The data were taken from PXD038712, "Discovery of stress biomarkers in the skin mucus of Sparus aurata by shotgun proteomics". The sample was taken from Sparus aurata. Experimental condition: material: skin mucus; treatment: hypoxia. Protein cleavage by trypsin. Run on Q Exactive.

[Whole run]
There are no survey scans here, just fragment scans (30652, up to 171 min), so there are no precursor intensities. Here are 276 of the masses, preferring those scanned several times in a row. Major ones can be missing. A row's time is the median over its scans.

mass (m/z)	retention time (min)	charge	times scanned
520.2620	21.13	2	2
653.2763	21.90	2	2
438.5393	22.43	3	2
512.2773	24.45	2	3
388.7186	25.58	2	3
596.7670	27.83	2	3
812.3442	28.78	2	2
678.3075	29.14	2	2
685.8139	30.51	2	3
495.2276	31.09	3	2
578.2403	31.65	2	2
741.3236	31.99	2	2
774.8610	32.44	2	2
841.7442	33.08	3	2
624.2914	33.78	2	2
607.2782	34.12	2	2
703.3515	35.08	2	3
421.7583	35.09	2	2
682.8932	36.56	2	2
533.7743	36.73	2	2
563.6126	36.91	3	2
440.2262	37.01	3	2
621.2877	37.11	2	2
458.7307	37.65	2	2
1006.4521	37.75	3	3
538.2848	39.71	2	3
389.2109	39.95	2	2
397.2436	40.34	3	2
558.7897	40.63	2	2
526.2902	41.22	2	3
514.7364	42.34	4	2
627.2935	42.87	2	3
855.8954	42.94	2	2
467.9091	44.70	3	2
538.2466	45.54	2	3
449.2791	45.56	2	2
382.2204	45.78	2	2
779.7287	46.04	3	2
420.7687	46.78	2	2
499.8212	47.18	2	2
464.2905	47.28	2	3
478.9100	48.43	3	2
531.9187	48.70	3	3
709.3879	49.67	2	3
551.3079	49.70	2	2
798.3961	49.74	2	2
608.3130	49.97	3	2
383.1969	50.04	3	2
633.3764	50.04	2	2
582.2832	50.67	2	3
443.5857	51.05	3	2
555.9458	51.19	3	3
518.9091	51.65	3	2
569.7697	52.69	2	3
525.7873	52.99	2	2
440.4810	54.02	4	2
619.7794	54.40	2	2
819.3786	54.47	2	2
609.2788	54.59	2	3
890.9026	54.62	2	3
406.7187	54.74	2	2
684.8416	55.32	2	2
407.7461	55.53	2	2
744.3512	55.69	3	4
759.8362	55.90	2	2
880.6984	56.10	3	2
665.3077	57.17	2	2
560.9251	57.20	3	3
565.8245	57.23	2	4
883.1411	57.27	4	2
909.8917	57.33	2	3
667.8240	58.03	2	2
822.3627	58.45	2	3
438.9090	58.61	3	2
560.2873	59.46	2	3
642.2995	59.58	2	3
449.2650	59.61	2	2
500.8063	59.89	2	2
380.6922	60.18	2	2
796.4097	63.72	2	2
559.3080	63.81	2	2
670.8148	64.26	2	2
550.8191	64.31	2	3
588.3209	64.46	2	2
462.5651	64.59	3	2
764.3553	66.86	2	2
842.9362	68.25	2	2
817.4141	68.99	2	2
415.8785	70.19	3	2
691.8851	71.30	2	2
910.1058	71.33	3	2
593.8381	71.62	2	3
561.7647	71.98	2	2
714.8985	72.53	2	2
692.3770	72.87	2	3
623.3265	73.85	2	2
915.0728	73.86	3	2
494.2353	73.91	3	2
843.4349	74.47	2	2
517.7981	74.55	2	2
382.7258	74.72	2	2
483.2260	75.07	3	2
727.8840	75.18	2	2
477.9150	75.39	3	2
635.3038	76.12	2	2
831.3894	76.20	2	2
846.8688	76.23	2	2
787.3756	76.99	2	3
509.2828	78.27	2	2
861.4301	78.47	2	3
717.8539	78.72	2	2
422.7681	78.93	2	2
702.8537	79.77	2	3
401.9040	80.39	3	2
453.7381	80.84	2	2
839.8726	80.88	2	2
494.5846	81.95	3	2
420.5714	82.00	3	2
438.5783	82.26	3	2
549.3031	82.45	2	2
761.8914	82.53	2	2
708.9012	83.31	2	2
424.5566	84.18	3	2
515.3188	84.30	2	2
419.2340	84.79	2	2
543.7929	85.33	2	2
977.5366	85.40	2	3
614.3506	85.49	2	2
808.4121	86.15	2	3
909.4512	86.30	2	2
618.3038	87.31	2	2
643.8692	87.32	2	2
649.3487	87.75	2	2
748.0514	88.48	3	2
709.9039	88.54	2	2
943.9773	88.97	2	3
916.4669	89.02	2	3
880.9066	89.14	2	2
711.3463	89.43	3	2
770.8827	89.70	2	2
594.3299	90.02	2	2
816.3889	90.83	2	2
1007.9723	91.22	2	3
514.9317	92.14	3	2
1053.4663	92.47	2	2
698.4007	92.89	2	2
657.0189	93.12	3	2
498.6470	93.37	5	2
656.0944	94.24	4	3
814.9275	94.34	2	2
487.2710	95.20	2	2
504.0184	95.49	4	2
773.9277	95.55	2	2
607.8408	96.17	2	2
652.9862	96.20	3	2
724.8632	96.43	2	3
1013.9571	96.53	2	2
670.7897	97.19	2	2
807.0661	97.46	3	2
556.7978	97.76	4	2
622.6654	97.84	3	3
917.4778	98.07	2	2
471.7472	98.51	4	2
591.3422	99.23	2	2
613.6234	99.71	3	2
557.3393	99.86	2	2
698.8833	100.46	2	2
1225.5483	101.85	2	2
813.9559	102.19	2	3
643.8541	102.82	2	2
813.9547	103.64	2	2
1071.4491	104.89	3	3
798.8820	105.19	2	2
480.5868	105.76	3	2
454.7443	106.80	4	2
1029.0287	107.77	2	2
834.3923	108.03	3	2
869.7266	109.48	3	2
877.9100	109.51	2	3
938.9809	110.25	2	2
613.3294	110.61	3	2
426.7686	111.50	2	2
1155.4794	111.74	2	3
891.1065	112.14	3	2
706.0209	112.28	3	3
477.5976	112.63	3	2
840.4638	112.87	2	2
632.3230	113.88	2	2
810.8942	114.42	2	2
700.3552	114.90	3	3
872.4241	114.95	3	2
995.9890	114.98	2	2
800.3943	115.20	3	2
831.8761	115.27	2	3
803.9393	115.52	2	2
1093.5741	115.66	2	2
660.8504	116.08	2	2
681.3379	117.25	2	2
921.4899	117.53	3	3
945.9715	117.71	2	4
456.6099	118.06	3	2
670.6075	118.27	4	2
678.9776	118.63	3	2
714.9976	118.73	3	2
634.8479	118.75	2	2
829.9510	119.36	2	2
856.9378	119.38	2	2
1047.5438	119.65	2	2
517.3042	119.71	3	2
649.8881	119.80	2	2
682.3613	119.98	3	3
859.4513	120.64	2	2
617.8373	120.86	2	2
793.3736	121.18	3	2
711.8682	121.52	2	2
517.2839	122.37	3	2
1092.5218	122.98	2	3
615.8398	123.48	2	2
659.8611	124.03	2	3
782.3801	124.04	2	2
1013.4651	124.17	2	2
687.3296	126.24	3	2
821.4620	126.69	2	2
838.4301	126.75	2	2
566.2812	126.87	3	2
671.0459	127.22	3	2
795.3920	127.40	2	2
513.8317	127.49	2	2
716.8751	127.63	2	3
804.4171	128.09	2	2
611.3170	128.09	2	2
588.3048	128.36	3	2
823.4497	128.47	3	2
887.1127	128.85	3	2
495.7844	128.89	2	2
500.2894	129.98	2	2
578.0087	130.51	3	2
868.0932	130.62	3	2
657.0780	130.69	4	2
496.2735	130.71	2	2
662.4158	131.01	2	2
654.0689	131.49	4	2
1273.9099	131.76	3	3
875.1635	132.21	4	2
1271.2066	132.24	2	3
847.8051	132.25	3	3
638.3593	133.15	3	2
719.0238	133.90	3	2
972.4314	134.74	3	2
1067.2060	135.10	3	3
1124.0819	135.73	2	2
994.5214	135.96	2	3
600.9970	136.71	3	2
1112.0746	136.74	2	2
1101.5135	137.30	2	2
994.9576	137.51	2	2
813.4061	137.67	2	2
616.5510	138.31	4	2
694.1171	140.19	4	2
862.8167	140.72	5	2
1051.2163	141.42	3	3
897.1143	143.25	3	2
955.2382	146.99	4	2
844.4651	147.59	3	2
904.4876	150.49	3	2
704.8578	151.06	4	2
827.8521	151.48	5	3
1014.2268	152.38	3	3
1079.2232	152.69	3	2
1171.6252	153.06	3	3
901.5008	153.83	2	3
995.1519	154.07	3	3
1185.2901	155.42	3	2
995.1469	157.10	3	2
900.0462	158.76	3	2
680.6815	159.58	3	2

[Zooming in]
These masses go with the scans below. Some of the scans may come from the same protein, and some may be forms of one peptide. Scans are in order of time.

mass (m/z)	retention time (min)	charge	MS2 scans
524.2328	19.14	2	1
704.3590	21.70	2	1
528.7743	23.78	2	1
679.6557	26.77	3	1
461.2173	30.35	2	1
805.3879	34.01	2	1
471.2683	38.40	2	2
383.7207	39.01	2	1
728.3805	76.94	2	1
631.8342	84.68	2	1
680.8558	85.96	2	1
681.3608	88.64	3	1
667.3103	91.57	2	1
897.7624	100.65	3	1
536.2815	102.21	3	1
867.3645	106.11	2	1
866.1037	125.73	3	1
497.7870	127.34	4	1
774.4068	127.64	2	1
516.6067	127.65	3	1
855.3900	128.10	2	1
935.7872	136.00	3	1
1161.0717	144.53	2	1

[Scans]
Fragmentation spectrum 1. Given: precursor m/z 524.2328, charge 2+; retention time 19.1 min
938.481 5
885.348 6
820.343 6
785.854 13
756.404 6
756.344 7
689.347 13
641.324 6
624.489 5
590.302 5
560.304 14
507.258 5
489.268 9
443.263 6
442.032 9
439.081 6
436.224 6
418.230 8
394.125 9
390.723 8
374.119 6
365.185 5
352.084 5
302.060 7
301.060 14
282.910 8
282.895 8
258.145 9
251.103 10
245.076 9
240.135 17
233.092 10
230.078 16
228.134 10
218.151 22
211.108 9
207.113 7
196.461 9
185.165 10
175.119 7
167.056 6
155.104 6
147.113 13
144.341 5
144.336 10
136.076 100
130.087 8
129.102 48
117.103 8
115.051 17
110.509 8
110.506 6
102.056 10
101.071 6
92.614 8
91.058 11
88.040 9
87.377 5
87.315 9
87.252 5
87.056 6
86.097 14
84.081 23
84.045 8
What each peak is: 84.081 = immonium K-NH3, 218.151 = y2, 115.051 = b2, 230.078 = b3, 560.304 = y6, 689.347 = y7, 102.056 = immonium E, 88.040 = immonium D, 489.268 = y5, 84.045 = immonium E-H2O, 418.230 = y4, 87.056 = a2
Shortlist:
  GGDEEAAAEKA: high
Protein: 40S ribosomal protein S25 (RPS25, A0A671V1N1)
Further peaks fit a co-eluting peptide: YDDM(ox)AAAM(ox)K, 2+, precursor 524.21. Ions: 147.113 = y1, 365.185 = y3, 394.125 = b3, 436.224 = y4, 507.258 = y5

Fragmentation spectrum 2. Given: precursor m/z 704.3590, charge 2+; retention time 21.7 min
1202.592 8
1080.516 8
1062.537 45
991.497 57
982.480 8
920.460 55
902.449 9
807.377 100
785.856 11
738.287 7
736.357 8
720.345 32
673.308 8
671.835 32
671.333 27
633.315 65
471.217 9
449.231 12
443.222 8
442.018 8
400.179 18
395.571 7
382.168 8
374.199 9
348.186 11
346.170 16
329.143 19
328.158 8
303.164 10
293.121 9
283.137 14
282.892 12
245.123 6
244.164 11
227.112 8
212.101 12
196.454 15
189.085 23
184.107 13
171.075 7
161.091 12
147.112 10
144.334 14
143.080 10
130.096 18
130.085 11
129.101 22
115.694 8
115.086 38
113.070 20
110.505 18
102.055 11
What each peak is: 807.377 = y9, 633.315 = y7, 991.497 = y11, 920.460 = y10, 1062.537 = y12, 115.086 = internal AA-CO, 720.345 = y8, 189.085 = b2, 129.101 = y1-H2O, 400.179 = internal PSTGG, 449.231 = y5, 161.091 = a2, 348.186 = y4, 130.085 = y1-NH3, 143.080 = internal AA, 147.112 = y1, 902.449 = y10-H2O, 328.158 = b3-NH3, 171.075 = b2-H2O
Shortlist:
  TSRAALSSPSTGGSK at M+1: high
Protein: Connector enhancer of kinase suppressor of Ras 1 (cnksr1, A0A671VAN0)

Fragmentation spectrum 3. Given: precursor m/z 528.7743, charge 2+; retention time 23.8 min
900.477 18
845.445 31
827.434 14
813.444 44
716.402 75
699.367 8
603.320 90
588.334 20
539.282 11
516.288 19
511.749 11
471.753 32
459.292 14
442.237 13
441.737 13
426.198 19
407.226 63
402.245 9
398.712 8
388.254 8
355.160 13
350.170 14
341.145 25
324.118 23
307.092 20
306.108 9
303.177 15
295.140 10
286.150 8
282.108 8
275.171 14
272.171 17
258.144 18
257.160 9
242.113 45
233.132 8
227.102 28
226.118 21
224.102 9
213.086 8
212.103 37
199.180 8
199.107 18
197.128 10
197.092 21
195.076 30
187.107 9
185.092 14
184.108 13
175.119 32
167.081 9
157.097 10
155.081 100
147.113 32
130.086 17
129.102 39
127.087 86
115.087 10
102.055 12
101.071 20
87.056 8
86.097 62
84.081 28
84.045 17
What each peak is: 603.320 = y5, 716.402 = y6, 86.097 = immonium L/I, 212.103 = b2, 175.119 = y1, 471.753 = y8²⁺, 845.445 = y7, 195.076 = b2-NH3, 341.145 = b3, 324.118 = b3-NH3, 101.071 = immonium Q, 516.288 = y4, 84.045 = immonium E-H2O, 303.177 = y2, 827.434 = y7-H2O, 184.108 = a2, 102.055 = immonium E, 402.245 = y3, 87.056 = a1, 286.150 = y2-NH3
Shortlist:
  NPEISNVQR: very high
Protein: WASP like actin nucleation promoting factor (WASL, A0A671Z227)

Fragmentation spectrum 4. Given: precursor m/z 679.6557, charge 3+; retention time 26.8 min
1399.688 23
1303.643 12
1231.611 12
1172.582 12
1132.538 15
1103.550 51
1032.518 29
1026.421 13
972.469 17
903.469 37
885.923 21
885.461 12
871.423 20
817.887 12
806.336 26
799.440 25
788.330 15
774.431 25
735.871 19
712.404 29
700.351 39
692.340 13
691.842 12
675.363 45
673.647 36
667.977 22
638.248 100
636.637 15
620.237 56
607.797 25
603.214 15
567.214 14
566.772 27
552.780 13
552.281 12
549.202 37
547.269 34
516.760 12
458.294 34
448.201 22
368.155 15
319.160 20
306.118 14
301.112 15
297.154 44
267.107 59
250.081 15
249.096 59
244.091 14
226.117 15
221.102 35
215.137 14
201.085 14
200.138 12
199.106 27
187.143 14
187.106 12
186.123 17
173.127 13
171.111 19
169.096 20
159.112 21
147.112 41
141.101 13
What each peak is: 638.248 = b6, 249.096 = b2-H2O, 267.107 = b2, 620.237 = b6-H2O, 1103.550 = y10, 675.363 = y6, 297.154 = internal PAQ, 147.112 = y1, 700.351 = y13²⁺, 549.202 = b5-H2O, 903.469 = y8, 673.647 = precursor-H2O³⁺, 547.269 = y5, 1032.518 = y9, 806.336 = b8, 607.797 = y11-NH3²⁺, 774.431 = y7, 1399.688 = y13, 448.201 = y4, 885.923 = y17²⁺, 319.160 = y3, 169.096 = internal AP, 735.871 = y14²⁺, 368.155 = b7²⁺, 301.112 = internal GQD, 788.330 = b8-H2O, 636.637 = y18³⁺, 201.085 = internal AE, 567.214 = b5, 244.091 = internal QD, 306.118 = b3-H2O, 141.101 = internal AP-CO, 552.780 = y10²⁺ 13C, 692.340 = y13-NH3²⁺ 13C, 885.461 = y8-H2O, 1231.611 = y11, 516.760 = y9²⁺, 691.842 = y13-NH3²⁺, 552.281 = y10²⁺
Shortlist:
  EHGQDAPAQAEEVKVEGDK: very high
Protein: Heterogeneous nuclear ribonucleoprotein U like 1 (HNRNPUL1, A0A671XLI7)

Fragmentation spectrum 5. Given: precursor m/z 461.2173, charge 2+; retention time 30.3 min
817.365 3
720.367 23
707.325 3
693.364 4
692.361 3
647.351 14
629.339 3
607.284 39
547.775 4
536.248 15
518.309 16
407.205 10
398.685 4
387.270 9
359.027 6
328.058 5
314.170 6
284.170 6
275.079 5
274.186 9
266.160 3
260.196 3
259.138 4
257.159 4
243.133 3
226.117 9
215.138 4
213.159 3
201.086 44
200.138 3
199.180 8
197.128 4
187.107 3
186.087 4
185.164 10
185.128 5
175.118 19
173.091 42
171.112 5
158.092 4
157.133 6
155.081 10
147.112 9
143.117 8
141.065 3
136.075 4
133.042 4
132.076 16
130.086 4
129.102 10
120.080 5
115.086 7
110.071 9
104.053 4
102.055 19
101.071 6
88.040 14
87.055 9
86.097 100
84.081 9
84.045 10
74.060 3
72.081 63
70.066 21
What each peak is: 86.097 = immonium L/I, 72.081 = immonium V, 102.055 = immonium E, 175.118 = y1, 518.309 = y4, 647.351 = y5, 84.045 = immonium E-H2O, 87.055 = a1, 274.186 = y2, 387.270 = y3, 275.079 = b2, 133.042 = immonium C(cam), 104.053 = immonium M, 257.159 = y2-NH3, 158.092 = y1-NH3, 629.339 = y5-H2O
Shortlist:
  NC(cam)EMIVR: very high
Protein: Complement C1q-like protein 4 (LOC115589661, A0A671VX03)
Further peaks fit a co-eluting peptide: AEIAEMTR, 2+, precursor 460.73. Ions: 201.086 = b2, 314.170 = b3, 407.205 = y3, 536.248 = y4, 607.284 = y5, 720.367 = y6

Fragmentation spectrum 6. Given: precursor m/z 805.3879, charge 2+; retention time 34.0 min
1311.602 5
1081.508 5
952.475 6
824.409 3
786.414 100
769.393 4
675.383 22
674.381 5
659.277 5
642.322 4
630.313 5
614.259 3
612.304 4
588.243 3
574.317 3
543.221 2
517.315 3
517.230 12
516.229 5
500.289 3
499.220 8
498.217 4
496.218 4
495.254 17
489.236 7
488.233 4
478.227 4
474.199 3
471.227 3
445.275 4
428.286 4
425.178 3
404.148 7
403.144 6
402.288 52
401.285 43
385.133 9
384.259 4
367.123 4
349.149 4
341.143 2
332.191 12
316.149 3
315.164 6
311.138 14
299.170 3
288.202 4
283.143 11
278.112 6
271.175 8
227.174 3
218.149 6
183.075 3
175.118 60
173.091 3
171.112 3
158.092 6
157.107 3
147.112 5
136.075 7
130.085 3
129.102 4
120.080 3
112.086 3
What each peak is: 271.175 = a3, 136.075 = immonium Y, 952.475 = y9, 1311.602 = y12, 1081.508 = y10, 147.112 = y1, 445.275 = y4, 129.102 = y1-H2O, 824.409 = y7, 574.317 = y5, 171.112 = b2, 299.170 = b3, 130.085 = y1-NH3
Shortlist:
  VAQTEEGASYEGIQK: moderate
  VAQTEEGASYEIGQK: very low
Protein: 10-formyltetrahydrofolate dehydrogenase (ALDH1L2, A0A671WGF7), if the peptide is right

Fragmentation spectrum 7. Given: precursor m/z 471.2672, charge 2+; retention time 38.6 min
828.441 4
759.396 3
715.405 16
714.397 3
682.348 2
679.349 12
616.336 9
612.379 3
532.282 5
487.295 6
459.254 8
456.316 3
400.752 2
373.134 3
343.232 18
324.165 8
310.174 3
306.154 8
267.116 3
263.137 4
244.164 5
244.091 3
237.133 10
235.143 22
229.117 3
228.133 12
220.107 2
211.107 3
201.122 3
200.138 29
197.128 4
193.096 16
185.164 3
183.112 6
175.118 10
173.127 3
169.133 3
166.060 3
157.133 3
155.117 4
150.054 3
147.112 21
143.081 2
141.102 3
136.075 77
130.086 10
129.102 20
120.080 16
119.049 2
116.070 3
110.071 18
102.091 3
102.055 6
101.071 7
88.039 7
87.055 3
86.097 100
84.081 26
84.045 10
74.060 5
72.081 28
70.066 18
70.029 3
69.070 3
What each peak is: 86.097 = immonium L/I, 200.138 = a2, 72.081 = immonium V, 84.081 = immonium K-NH3, 147.112 = y1, 129.102 = y1-H2O, 70.066 = immonium P, 343.232 = y3, 228.133 = b2, 130.086 = y1-NH3, 84.045 = immonium E-H2O, 102.055 = immonium E, 828.441 = y7, 87.055 = immonium N, 211.107 = b2-NH3, 714.397 = y6, 456.316 = y4, 373.134 = internal NEE
Shortlist:
  INEEIPVK: very high
Protein: Heterogeneous nuclear ribonucleoprotein U like 1 (HNRNPUL1, A0A671XLI7)

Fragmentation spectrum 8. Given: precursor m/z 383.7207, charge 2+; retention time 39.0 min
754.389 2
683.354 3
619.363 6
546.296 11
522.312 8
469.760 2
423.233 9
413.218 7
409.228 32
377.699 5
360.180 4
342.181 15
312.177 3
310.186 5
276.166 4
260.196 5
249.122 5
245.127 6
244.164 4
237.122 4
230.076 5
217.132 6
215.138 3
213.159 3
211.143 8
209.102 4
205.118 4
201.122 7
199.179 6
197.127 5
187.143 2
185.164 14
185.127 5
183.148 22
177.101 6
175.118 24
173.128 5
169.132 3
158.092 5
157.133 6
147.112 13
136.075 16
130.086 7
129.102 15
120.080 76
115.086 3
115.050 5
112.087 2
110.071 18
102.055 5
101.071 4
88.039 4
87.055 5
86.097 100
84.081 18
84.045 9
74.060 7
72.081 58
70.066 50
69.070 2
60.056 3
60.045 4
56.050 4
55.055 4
What each peak is: 86.097 = immonium L/I, 72.081 = immonium V, 175.118 = y1, 110.071 = immonium H, 342.181 = b4, 84.045 = immonium Q-NH3, 158.092 = y1-NH3, 101.071 = a1, 112.087 = immonium R-NH3
Shortlist:
  QVGGHLR: moderate
Protein: Tectonin beta-propeller repeat-containing protein 1 (TECPR1, A0A671W1M5), if the peptide is right

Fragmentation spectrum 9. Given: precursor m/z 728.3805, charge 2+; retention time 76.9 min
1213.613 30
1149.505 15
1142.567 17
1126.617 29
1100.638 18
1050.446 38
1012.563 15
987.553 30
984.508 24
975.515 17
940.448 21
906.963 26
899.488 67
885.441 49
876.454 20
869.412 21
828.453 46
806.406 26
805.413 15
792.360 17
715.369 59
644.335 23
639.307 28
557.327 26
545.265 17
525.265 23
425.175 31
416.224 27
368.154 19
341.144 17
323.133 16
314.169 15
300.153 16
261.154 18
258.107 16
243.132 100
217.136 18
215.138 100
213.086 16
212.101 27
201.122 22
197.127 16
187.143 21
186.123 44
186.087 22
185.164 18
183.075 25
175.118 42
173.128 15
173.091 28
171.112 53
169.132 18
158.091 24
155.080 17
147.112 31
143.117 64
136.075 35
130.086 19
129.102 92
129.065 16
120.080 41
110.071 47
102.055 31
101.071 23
What each peak is: 215.138 = a2, 243.132 = b2, 129.102 = y1-H2O, 885.441 = y7, 120.080 = immonium F, 136.075 = immonium Y, 102.055 = immonium E, 147.112 = y1, 1213.613 = y11, 639.307 = y5, 984.508 = y8, 525.265 = y4, 130.086 = y1-NH3, 261.154 = y2, 1142.567 = y10, 258.107 = internal EAG, 314.169 = b3
Shortlist:
  LEAGTVFVNTYNK: very high
Protein: 10-formyltetrahydrofolate dehydrogenase (ALDH1L2, A0A671WGF7)

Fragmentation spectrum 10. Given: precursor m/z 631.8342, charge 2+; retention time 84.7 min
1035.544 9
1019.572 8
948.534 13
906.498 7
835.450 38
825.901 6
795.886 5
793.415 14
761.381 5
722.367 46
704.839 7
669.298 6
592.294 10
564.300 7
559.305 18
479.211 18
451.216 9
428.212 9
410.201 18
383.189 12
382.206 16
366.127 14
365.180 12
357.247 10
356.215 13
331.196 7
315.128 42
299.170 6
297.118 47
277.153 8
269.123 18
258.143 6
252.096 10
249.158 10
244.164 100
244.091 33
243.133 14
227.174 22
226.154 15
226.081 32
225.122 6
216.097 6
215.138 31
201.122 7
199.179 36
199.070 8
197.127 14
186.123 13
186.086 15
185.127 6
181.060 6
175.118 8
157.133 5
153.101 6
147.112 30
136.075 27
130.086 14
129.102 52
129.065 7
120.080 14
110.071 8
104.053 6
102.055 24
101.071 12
What each peak is: 244.164 = y2, 129.102 = y1-H2O, 297.118 = b3-H2O, 722.367 = y6, 315.128 = b3, 835.450 = y7, 199.179 = internal LL-CO, 244.091 = b2, 226.081 = b2-H2O, 147.112 = y1, 136.075 = immonium Y, 102.055 = a1, 227.174 = internal LL, 559.305 = y5, 479.211 = internal LYSD, 410.201 = b4-H2O, 186.086 = internal NA, 226.154 = y2-H2O, 130.086 = y1-NH3, 366.127 = internal YSD, 948.534 = y8, 357.247 = y3, 249.158 = internal LY-CO, 428.212 = b4, 277.153 = internal LY, 1019.572 = y9, 185.127 = internal AL, 299.170 = internal NAL, 216.097 = a2, 157.133 = internal AL-CO
Shortlist:
  ENALLYSDIPK: very high
Protein: dipeptidyl-peptidase IV (DPP9, A0A671VDL2)

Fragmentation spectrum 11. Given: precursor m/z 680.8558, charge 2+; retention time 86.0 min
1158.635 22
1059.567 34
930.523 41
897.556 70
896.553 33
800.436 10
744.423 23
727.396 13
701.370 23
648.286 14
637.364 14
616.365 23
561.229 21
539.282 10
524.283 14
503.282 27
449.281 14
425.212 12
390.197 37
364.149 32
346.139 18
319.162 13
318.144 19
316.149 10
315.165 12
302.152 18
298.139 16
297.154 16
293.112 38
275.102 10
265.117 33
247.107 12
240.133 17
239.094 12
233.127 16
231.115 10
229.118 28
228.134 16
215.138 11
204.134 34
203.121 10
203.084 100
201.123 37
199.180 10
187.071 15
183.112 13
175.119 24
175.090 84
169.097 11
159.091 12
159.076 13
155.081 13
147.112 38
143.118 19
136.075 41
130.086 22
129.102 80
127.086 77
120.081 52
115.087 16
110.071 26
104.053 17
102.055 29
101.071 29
What each peak is: 203.084 = b2, 175.090 = a2, 129.102 = y1-H2O, 930.523 = y9, 147.112 = y1, 390.197 = y4, 1059.567 = y10, 204.134 = y2, 101.071 = immonium Q, 102.055 = immonium E, 503.282 = y5, 744.423 = y7, 616.365 = y6, 130.086 = y1-NH3, 1158.635 = y11, 302.152 = b3, 104.053 = immonium M, 298.139 = internal VES-H2O, 297.154 = internal SVQ-H2O, 319.162 = y3, 727.396 = y7-NH3, 315.165 = internal SVQ, 316.149 = internal VES
Shortlist:
  AMVESVQLIADGK: high
Protein: 10-formyltetrahydrofolate dehydrogenase (ALDH1L2, A0A671WGF7)

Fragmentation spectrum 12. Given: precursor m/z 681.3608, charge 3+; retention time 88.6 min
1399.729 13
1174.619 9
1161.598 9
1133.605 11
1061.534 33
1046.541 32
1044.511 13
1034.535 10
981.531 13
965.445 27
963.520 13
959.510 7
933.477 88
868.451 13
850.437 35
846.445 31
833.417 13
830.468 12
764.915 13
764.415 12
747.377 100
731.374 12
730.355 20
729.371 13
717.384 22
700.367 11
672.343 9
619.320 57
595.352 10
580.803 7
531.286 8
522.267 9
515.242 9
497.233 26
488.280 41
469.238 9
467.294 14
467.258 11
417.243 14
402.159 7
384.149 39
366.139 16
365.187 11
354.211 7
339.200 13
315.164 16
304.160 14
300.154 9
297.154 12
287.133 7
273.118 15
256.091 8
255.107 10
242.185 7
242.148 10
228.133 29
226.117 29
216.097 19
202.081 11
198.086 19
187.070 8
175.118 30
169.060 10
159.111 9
What each peak is: 747.377 = y6, 933.477 = y8, 619.320 = y5, 488.280 = y4, 384.149 = b4-H2O, 850.437 = b8-H2O, 1061.534 = y9, 846.445 = y7, 175.118 = y1, 226.117 = internal PQ, 228.133 = internal VQ, 497.233 = b5-H2O, 730.355 = y6-NH3, 216.097 = internal SQ, 198.086 = internal SQ-H2O, 273.118 = internal GSQ, 304.160 = y2, 417.243 = y3, 467.294 = internal QLKP, 1399.729 = y12, 868.451 = b8, 1044.511 = y9-NH3, 729.371 = y6-H2O, 339.200 = internal PQI, 981.531 = b9, 764.915 = y13²⁺ 13C, 963.520 = b9-H2O, 764.415 = y13²⁺, 365.187 = y6-H2O²⁺, 700.367 = y12²⁺, 467.258 = internal PQIQ, 169.060 = b2-H2O, 242.148 = internal QL, 255.107 = internal GSQ-H2O, 522.267 = y9-H2O²⁺, 1174.619 = y10, 515.242 = b5, 256.091 = b3-H2O, 187.070 = b2, 242.185 = internal LK, 354.211 = internal KPQ, 287.133 = y2-NH3, 402.159 = b4
Shortlist:
  EGSQLKPQIQSVQMAIER: very high
Protein: NHP2-like protein 1 (SNU13, A0A671TVU0)
Further peaks fit a co-eluting peptide: NSISEISVLEGGR, 2+, precursor 680.85. Ions: 202.081 = b2, 315.164 = b3, 531.286 = y5, 717.384 = y7, 830.468 = y8, 959.510 = y9, 1046.541 = y10

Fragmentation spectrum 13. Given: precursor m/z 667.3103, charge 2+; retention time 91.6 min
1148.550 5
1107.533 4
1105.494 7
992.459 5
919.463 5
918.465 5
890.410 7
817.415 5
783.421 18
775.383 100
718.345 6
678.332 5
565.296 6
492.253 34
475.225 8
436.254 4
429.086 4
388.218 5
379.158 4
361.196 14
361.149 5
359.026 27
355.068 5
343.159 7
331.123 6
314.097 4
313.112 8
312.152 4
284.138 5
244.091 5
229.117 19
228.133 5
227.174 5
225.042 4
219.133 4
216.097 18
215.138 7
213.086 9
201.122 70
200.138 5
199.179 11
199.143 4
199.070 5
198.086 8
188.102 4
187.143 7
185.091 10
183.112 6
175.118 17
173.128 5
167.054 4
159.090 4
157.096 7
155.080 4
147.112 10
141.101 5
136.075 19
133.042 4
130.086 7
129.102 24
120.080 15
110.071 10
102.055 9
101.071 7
What each peak is: 775.383 = y6, 201.122 = a2, 492.253 = y4, 136.075 = immonium Y, 229.117 = b2, 216.097 = internal NT, 175.118 = y1, 185.091 = internal DP-CO, 213.086 = internal DP, 475.225 = y4-NH3, 198.086 = internal NT-H2O, 313.112 = internal NTD-H2O, 1105.494 = y9, 343.159 = b3, 890.410 = y7, 331.123 = internal NTD, 200.138 = internal IN-CO, 228.133 = internal IN, 284.138 = internal PW, 678.332 = y5, 159.090 = immonium W, 188.102 = internal NT-CO, 155.080 = internal PG
Shortlist:
  DINTDPWPGYR: very high
Protein: Methionine aminopeptidase (METAP1, A0A671WVP5)

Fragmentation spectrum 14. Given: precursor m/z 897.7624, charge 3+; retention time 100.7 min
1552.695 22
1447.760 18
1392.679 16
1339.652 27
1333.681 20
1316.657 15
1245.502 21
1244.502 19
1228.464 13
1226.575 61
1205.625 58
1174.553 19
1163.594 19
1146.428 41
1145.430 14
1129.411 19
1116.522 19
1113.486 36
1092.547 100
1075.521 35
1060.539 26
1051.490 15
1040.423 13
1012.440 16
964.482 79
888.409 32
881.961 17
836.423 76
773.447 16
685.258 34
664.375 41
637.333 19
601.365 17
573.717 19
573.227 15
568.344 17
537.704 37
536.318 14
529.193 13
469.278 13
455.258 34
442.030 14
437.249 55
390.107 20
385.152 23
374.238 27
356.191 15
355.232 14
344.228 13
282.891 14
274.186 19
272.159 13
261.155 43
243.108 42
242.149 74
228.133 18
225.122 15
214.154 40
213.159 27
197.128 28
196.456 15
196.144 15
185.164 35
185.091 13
What each peak is: 1092.547 = y9, 964.482 = y8, 836.423 = y7, 242.149 = internal AAV, 1205.625 = y10, 437.249 = y3, 243.108 = internal GNA, 664.375 = y5, 1146.428 = b13, 1075.521 = y9-NH3, 1245.502 = b14, 1333.681 = y11, 274.186 = y2, 1129.411 = b13-NH3, 356.191 = internal NAAV, 1316.657 = y11-NH3, 536.318 = y4, 355.232 = internal LQL, 529.193 = b6-NH3, 1228.464 = b14-NH3
Shortlist:
  TGSDNADN(deam)GGNAAVLQLQQGDQVYVR: low
  TGSDNADNGGNAAVLQLQQGDQVYVR at M+1: very low
  TGSDN(deam)ADNGGNAAVLQLQQGDQVYVR: very low
  TGSDNADNGGN(deam)AAVLQLQQGDQVYVR: very low
Protein: Complement C1q-like protein 4 (LOC115589661, A0A671VX03)

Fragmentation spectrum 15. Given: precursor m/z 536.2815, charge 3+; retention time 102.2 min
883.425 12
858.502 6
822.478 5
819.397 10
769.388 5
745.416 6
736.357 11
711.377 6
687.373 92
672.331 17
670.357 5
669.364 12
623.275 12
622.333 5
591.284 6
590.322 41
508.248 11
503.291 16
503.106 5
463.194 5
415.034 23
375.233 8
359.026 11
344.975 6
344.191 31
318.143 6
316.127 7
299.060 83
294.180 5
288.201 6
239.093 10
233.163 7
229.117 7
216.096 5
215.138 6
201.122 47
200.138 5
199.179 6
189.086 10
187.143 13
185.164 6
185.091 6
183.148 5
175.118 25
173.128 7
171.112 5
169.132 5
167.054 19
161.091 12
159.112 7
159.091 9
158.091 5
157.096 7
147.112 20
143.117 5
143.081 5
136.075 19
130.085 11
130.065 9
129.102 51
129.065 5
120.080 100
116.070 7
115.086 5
What each peak is: 120.080 = immonium F, 687.373 = y6, 201.122 = a2, 590.322 = y5, 344.191 = y6²⁺, 175.118 = y1, 672.331 = b5, 503.291 = y4, 669.364 = y6-H2O, 819.397 = b6, 159.091 = immonium W, 375.233 = y3, 316.127 = internal WE, 229.117 = b2, 157.096 = internal PS-CO, 185.091 = internal PS, 591.284 = internal KWEF, 288.201 = y2, 463.194 = internal WEF, 158.091 = y1-NH3, 216.096 = internal SQ
Shortlist:
  DIKWEFTPSQSLR: very high
Protein: H(+)-transporting two-sector ATPase (ATP6V1A, A0A671TRX5)

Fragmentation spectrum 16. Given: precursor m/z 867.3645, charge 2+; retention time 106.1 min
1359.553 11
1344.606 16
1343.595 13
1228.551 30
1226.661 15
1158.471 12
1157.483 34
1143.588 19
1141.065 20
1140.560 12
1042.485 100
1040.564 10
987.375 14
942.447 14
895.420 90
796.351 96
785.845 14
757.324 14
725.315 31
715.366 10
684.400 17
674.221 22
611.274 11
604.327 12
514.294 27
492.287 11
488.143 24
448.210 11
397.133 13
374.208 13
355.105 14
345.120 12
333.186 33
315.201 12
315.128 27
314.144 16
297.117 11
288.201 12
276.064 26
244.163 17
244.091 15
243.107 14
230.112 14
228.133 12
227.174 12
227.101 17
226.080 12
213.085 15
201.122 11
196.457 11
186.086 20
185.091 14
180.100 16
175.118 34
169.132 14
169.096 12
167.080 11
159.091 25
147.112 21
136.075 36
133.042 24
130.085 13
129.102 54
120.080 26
What each peak is: 1042.485 = y9, 796.351 = y7, 895.420 = y8, 136.075 = immonium Y, 175.118 = y1, 333.186 = y3, 725.315 = y6, 120.080 = immonium F, 276.064 = internal C(cam)D, 159.091 = immonium W, 133.042 = immonium C(cam), 488.143 = b4-H2O, 674.221 = b5-H2O, 186.086 = internal AN, 1344.606 = y11 13C, 213.085 = b2-H2O, 1343.595 = y11, 611.274 = y5, 448.210 = y4
Shortlist:
  ETC(cam)DWFVANYDSAR: very high
Protein: GDP-L-fucose synthase (GFUS, A0A671VU79)

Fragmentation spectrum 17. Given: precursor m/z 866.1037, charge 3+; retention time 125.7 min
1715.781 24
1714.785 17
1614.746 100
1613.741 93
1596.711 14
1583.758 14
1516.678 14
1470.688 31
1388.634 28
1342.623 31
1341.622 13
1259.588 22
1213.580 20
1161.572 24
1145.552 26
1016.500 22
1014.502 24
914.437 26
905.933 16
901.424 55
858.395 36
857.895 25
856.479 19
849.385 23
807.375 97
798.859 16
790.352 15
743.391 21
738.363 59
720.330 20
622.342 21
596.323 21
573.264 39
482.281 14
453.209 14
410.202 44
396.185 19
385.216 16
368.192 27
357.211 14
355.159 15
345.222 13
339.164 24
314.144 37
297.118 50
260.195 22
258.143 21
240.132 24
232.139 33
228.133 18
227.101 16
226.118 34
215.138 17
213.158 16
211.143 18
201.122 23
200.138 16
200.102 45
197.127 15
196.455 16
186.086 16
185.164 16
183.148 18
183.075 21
What each peak is: 1614.746 = y13 13C, 807.375 = y13²⁺, 1613.741 = y13, 297.118 = b3-NH3, 200.102 = b2, 314.144 = b3, 858.395 = y14²⁺ 13C, 226.118 = internal PQ, 232.139 = y2, 1388.634 = y11, 914.437 = y15²⁺, 1145.552 = y9, 857.895 = y14²⁺, 240.132 = internal GSL-H2O, 1715.781 = y14 13C, 849.385 = y14-NH3²⁺, 201.122 = internal SL, 1016.500 = y8, 1259.588 = y10, 258.143 = internal GSL, 596.323 = y5, 183.075 = b2-NH3, 743.391 = y6, 396.185 = b4-NH3, 856.479 = y7, 1714.785 = y14, 215.138 = internal LT, 186.086 = internal AN, 798.859 = y13-NH3²⁺, 213.158 = internal LV, 905.933 = y15-NH3²⁺, 185.164 = internal LV-CO, 197.127 = internal LT-H2O, 355.159 = internal PQE, 357.211 = internal VGSL, 453.209 = b5-NH3, 482.281 = y4, 1596.711 = y13-NH3, 1516.678 = y12, 345.222 = y3
Shortlist:
  QANVGSLVLTPQENEC(cam)LFNHLGR: very high
Protein: WASP like actin nucleation promoting factor (WASL, A0A671Z227)

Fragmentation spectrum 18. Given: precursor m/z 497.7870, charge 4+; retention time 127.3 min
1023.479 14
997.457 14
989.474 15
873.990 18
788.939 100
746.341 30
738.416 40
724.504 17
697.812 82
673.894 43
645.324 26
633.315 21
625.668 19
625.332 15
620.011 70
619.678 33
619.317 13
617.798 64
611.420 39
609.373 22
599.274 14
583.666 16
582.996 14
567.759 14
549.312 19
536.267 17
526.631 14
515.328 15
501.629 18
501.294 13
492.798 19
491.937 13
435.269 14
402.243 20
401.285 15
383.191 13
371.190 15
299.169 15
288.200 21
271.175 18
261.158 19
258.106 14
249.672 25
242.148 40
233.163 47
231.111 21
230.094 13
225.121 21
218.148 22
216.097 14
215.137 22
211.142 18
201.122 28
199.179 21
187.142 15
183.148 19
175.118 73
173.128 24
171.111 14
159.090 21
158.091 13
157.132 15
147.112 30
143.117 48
What each peak is: 788.939 = y13²⁺, 175.118 = y1, 673.894 = y11²⁺, 738.416 = y12²⁺, 242.148 = b2, 611.420 = y5, 249.672 = y4²⁺, 609.373 = y10²⁺, 225.121 = b2-NH3, 288.200 = y2, 873.990 = y15²⁺, 271.175 = a3, 724.504 = y6, 401.285 = y3, 299.169 = b3, 435.269 = internal AHLL, 582.996 = y15³⁺, 158.091 = y1-NH3
Shortlist:
  IQGLTEEERAHLLPLLR: very high
Protein: Pterin-4-alpha-carbinolamine dehydratase (PCBD1, A0A671XME6)

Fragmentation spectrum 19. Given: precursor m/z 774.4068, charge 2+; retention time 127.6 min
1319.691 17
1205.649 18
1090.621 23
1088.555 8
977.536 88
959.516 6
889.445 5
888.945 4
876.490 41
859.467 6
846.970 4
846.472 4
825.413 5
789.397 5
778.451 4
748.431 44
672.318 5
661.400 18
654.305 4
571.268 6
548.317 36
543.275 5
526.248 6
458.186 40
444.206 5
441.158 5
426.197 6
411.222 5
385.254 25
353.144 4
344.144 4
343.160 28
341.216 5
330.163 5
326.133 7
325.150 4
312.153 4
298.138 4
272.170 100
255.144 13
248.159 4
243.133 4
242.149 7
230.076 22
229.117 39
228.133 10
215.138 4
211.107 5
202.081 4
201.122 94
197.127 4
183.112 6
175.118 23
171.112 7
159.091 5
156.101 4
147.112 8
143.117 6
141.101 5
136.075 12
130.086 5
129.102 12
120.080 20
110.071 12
What each peak is: 272.170 = y2, 201.122 = a2, 977.536 = y8, 748.431 = y6, 876.490 = y7, 458.186 = b4, 229.117 = b2, 548.317 = y4, 343.160 = b3, 385.254 = y3, 1090.621 = y9, 175.118 = y1, 230.076 = internal ND, 1205.649 = y10, 661.400 = y5, 1319.691 = y11, 255.144 = y2-NH3, 136.075 = immonium Y, 228.133 = internal IN, 326.133 = b3-NH3, 859.467 = y7-NH3, 571.268 = b5, 543.275 = a5, 444.206 = internal NDLT, 330.163 = internal DLT, 441.158 = b4-NH3, 672.318 = b6, 211.107 = b2-H2O, 215.138 = internal LT, 312.153 = internal DLT-H2O, 202.081 = internal ND-CO, 654.305 = b6-H2O, 325.150 = b3-H2O, 197.127 = internal LT-H2O
Shortlist:
  DINDLTQSIYIPR: very high
Protein: H(+)-transporting two-sector ATPase (ATP6V1A, A0A671TRX5)

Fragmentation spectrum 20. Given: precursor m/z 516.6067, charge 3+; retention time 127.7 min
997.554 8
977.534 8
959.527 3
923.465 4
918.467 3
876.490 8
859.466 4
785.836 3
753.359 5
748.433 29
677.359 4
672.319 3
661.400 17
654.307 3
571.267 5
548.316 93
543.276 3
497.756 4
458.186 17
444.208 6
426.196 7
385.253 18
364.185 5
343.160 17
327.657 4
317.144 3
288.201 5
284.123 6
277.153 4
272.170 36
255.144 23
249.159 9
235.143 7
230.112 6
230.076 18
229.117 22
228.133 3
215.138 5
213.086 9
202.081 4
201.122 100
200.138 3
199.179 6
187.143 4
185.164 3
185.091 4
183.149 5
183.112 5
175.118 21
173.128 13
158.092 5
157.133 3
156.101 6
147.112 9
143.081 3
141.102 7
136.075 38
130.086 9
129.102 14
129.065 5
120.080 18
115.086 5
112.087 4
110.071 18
Same neutral mass as scan 19, in a different charge state and at about the same time. The peaks in common include that scan's y1, y2, y3, y4, y5, y6, y7 and y8.
What each peak is: 201.122 = a2, 548.316 = y4, 136.075 = immonium Y, 272.170 = y2, 748.433 = y6, 255.144 = y2-NH3, 229.117 = b2, 175.118 = y1, 230.076 = internal ND, 385.253 = y3, 458.186 = b4, 343.160 = b3, 661.400 = y5, 249.159 = internal IY-CO, 876.490 = y7, 977.534 = y8, 444.208 = internal NDLT, 230.112 = internal TQ, 158.092 = y1-NH3, 571.267 = b5, 215.138 = internal LT, 364.185 = internal SIY, 277.153 = internal IY, 859.466 = y7-NH3, 112.087 = immonium R-NH3, 187.143 = internal LT-CO, 202.081 = internal ND-CO, 672.319 = b6, 228.133 = internal IN, 317.144 = internal TQS, 959.527 = y8-H2O, 654.307 = b6-H2O, 543.276 = a5, 200.138 = internal IN-CO
Shortlist:
  DINDLTQSIYIPR: very high
Protein: H(+)-transporting two-sector ATPase (ATP6V1A, A0A671TRX5)

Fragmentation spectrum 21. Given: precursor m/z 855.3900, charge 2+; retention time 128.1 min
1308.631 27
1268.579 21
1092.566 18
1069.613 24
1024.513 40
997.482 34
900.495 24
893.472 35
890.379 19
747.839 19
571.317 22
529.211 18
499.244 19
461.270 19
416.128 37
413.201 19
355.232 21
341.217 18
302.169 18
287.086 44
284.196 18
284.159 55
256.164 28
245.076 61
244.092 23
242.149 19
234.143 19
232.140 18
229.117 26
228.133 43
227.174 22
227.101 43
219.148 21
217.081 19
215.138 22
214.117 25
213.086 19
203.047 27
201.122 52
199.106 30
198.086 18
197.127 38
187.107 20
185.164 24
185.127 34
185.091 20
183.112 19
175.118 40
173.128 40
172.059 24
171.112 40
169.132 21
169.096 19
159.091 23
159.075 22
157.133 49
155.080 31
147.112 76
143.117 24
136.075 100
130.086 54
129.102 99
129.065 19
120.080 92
What each peak is: 129.102 = y1-H2O, 147.112 = y1, 130.086 = y1-NH3, 1024.513 = y9, 893.472 = y8, 159.075 = b2, 1268.579 = y11, 747.839 = y13²⁺, 461.270 = y4, 198.086 = b3-H2O
Shortlist:
  GTGPEDEMSTMLNSIK: high
Protein: Connector enhancer of kinase suppressor of Ras 1 (cnksr1, A0A671VAN0)

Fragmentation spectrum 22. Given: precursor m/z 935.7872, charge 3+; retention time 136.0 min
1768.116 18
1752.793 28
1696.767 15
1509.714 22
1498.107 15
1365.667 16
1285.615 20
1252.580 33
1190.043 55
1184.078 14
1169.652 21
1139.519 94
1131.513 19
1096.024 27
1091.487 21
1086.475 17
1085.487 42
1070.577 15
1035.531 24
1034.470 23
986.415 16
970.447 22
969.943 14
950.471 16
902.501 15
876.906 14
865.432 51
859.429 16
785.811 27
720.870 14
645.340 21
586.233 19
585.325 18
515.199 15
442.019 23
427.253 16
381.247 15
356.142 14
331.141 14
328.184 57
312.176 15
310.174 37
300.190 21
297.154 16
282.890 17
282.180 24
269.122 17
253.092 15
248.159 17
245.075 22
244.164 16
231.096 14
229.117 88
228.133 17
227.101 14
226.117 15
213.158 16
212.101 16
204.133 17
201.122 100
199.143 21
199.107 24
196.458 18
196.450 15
What each peak is: 201.122 = a2, 1139.519 = y22²⁺, 229.117 = b2, 328.184 = b3, 1190.043 = y23²⁺, 865.432 = y7, 310.174 = b3-H2O, 1252.580 = y11, 1752.793 = y17, 1035.531 = y9, 199.107 = internal TP, 1509.714 = y14, 970.447 = y18²⁺ 13C, 300.190 = a3, 645.340 = y5, 199.143 = internal VV, 269.122 = internal PNG, 228.133 = internal GIG, 212.101 = internal PN, 427.253 = b4, 1365.667 = y12, 312.176 = y2, 331.141 = internal LGC(cam), 969.943 = y18²⁺, 876.906 = y17²⁺
Shortlist:
  EVVVTPNGAWGGEGSLGC(cam)GIGYGYLHR: very high
Protein: Golgi reassembly stacking protein 1a (GORASP1, A0A671Y6Z9)

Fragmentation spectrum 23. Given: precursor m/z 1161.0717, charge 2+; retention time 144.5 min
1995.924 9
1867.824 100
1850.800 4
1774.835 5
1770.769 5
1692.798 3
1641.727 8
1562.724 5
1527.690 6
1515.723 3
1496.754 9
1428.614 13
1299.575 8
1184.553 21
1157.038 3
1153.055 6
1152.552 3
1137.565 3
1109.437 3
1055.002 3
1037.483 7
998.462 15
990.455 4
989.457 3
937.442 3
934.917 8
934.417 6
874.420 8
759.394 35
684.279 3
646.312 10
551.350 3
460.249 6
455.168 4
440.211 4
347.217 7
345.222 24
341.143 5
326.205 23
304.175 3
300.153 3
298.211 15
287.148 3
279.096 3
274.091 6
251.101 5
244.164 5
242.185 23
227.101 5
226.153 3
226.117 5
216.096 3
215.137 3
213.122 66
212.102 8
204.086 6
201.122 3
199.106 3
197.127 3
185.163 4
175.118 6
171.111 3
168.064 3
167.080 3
What each peak is: 1867.824 = y16, 213.122 = b2, 759.394 = y7, 345.222 = y3, 326.205 = b3, 242.185 = internal IK, 1184.553 = y10, 298.211 = a3, 998.462 = y17²⁺, 1428.614 = y12, 646.312 = y6, 1995.924 = y17, 1299.575 = y11, 934.917 = y16²⁺ 13C, 874.420 = y8, 1641.727 = y14, 1037.483 = y9, 460.249 = y4, 934.417 = y16²⁺, 1527.690 = y13, 1153.055 = precursor-NH3²⁺ 13C, 175.118 = y1, 341.143 = internal PEN, 1770.769 = y15, 1562.724 = b13, 227.101 = internal PE, 251.101 = internal YD-CO, 1850.800 = y16-NH3, 440.211 = internal PENV, 300.153 = internal IGE, 1152.552 = precursor-NH3²⁺, 199.106 = internal PE-CO, 684.279 = internal PENVED, 171.111 = internal IG, 1055.002 = y18²⁺, 551.350 = b5, 1137.565 = b10, 279.096 = internal YD, 226.153 = internal KP, 989.457 = y17-H2O²⁺
Shortlist:
  (ac)-AVIKPENVEDFYDIGEDLGR: very high
Protein: non-specific serine/threonine protein kinase (si:dkey-240h12.4, A0A671U8L6)

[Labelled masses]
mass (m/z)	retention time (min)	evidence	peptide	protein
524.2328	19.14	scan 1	GGDEEAAAEKA	RPS25
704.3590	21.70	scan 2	TSRAALSSPSTGGSK at M+1	cnksr1
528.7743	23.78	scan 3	NPEISNVQR	WASL
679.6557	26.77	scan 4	EHGQDAPAQAEEVKVEGDK	HNRNPUL1
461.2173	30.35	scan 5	NC(cam)EMIVR	Complement C1q-like protein 4 (A0A671VX03)
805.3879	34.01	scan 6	VAQTEEGASYEGIQK (uncertain)	ALDH1L2, if the peptide is right
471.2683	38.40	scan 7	INEEIPVK	HNRNPUL1
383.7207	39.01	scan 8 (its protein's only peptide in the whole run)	QVGGHLR (uncertain)	TECPR1, if the peptide is right (rests on one peptide)
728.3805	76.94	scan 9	LEAGTVFVNTYNK	ALDH1L2
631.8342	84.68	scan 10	ENALLYSDIPK	DPP9
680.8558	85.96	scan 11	AMVESVQLIADGK	ALDH1L2
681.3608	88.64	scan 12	EGSQLKPQIQSVQMAIER	SNU13
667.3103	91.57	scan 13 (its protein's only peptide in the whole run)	DINTDPWPGYR	METAP1 (rests on one peptide)
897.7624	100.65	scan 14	TGSDNADN(deam)GGNAAVLQLQQGDQVYVR (modification uncertain)	Complement C1q-like protein 4 (A0A671VX03)
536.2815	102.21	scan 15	DIKWEFTPSQSLR	ATP6V1A
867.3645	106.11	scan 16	ETC(cam)DWFVANYDSAR	GFUS
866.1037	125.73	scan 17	QANVGSLVLTPQENEC(cam)LFNHLGR	WASL
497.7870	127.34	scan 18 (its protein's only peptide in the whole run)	IQGLTEEERAHLLPLLR	PCBD1 (rests on one peptide)
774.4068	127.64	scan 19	DINDLTQSIYIPR	ATP6V1A
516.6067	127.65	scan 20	DINDLTQSIYIPR	ATP6V1A
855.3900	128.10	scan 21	GTGPEDEMSTMLNSIK	cnksr1
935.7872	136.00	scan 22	EVVVTPNGAWGGEGSLGC(cam)GIGYGYLHR	GORASP1
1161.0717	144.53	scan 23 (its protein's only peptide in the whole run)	(ac)-AVIKPENVEDFYDIGEDLGR	si:dkey-240h12.4 (rests on one peptide)

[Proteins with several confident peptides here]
- Scans 2 and 21: 2 peptides of Connector enhancer of kinase suppressor of Ras 1 (cnksr1, A0A671VAN0). These scans cover residues 629-659 of its 852 residues.
- Scans 3 and 17: 2 peptides of WASP like actin nucleation promoting factor (WASL, A0A671Z227). These scans cover residues 10-32 and 162-170 of its 515 residues.
- Scans 4 and 7: 2 peptides of Heterogeneous nuclear ribonucleoprotein U like 1 (HNRNPUL1, A0A671XLI7). These scans cover residues 214-232 and 331-338 of its 887 residues.
- Scans 5 and 14: 2 peptides of Complement C1q-like protein 4 (LOC115589661, A0A671VX03). These scans cover residues 79-85 and 91-116 of its 138 residues.
- Scans 9 and 11: 2 peptides of 10-formyltetrahydrofolate dehydrogenase (ALDH1L2, A0A671WGF7). These scans cover residues 197-209 and 874-886 of its 923 residues. Scan 6 may belong here too.
- Scans 15, 19 and 20: 2 peptides of H(+)-transporting two-sector ATPase (ATP6V1A, A0A671TRX5). These scans cover residues 108-120 and 130-142 of its 619 residues.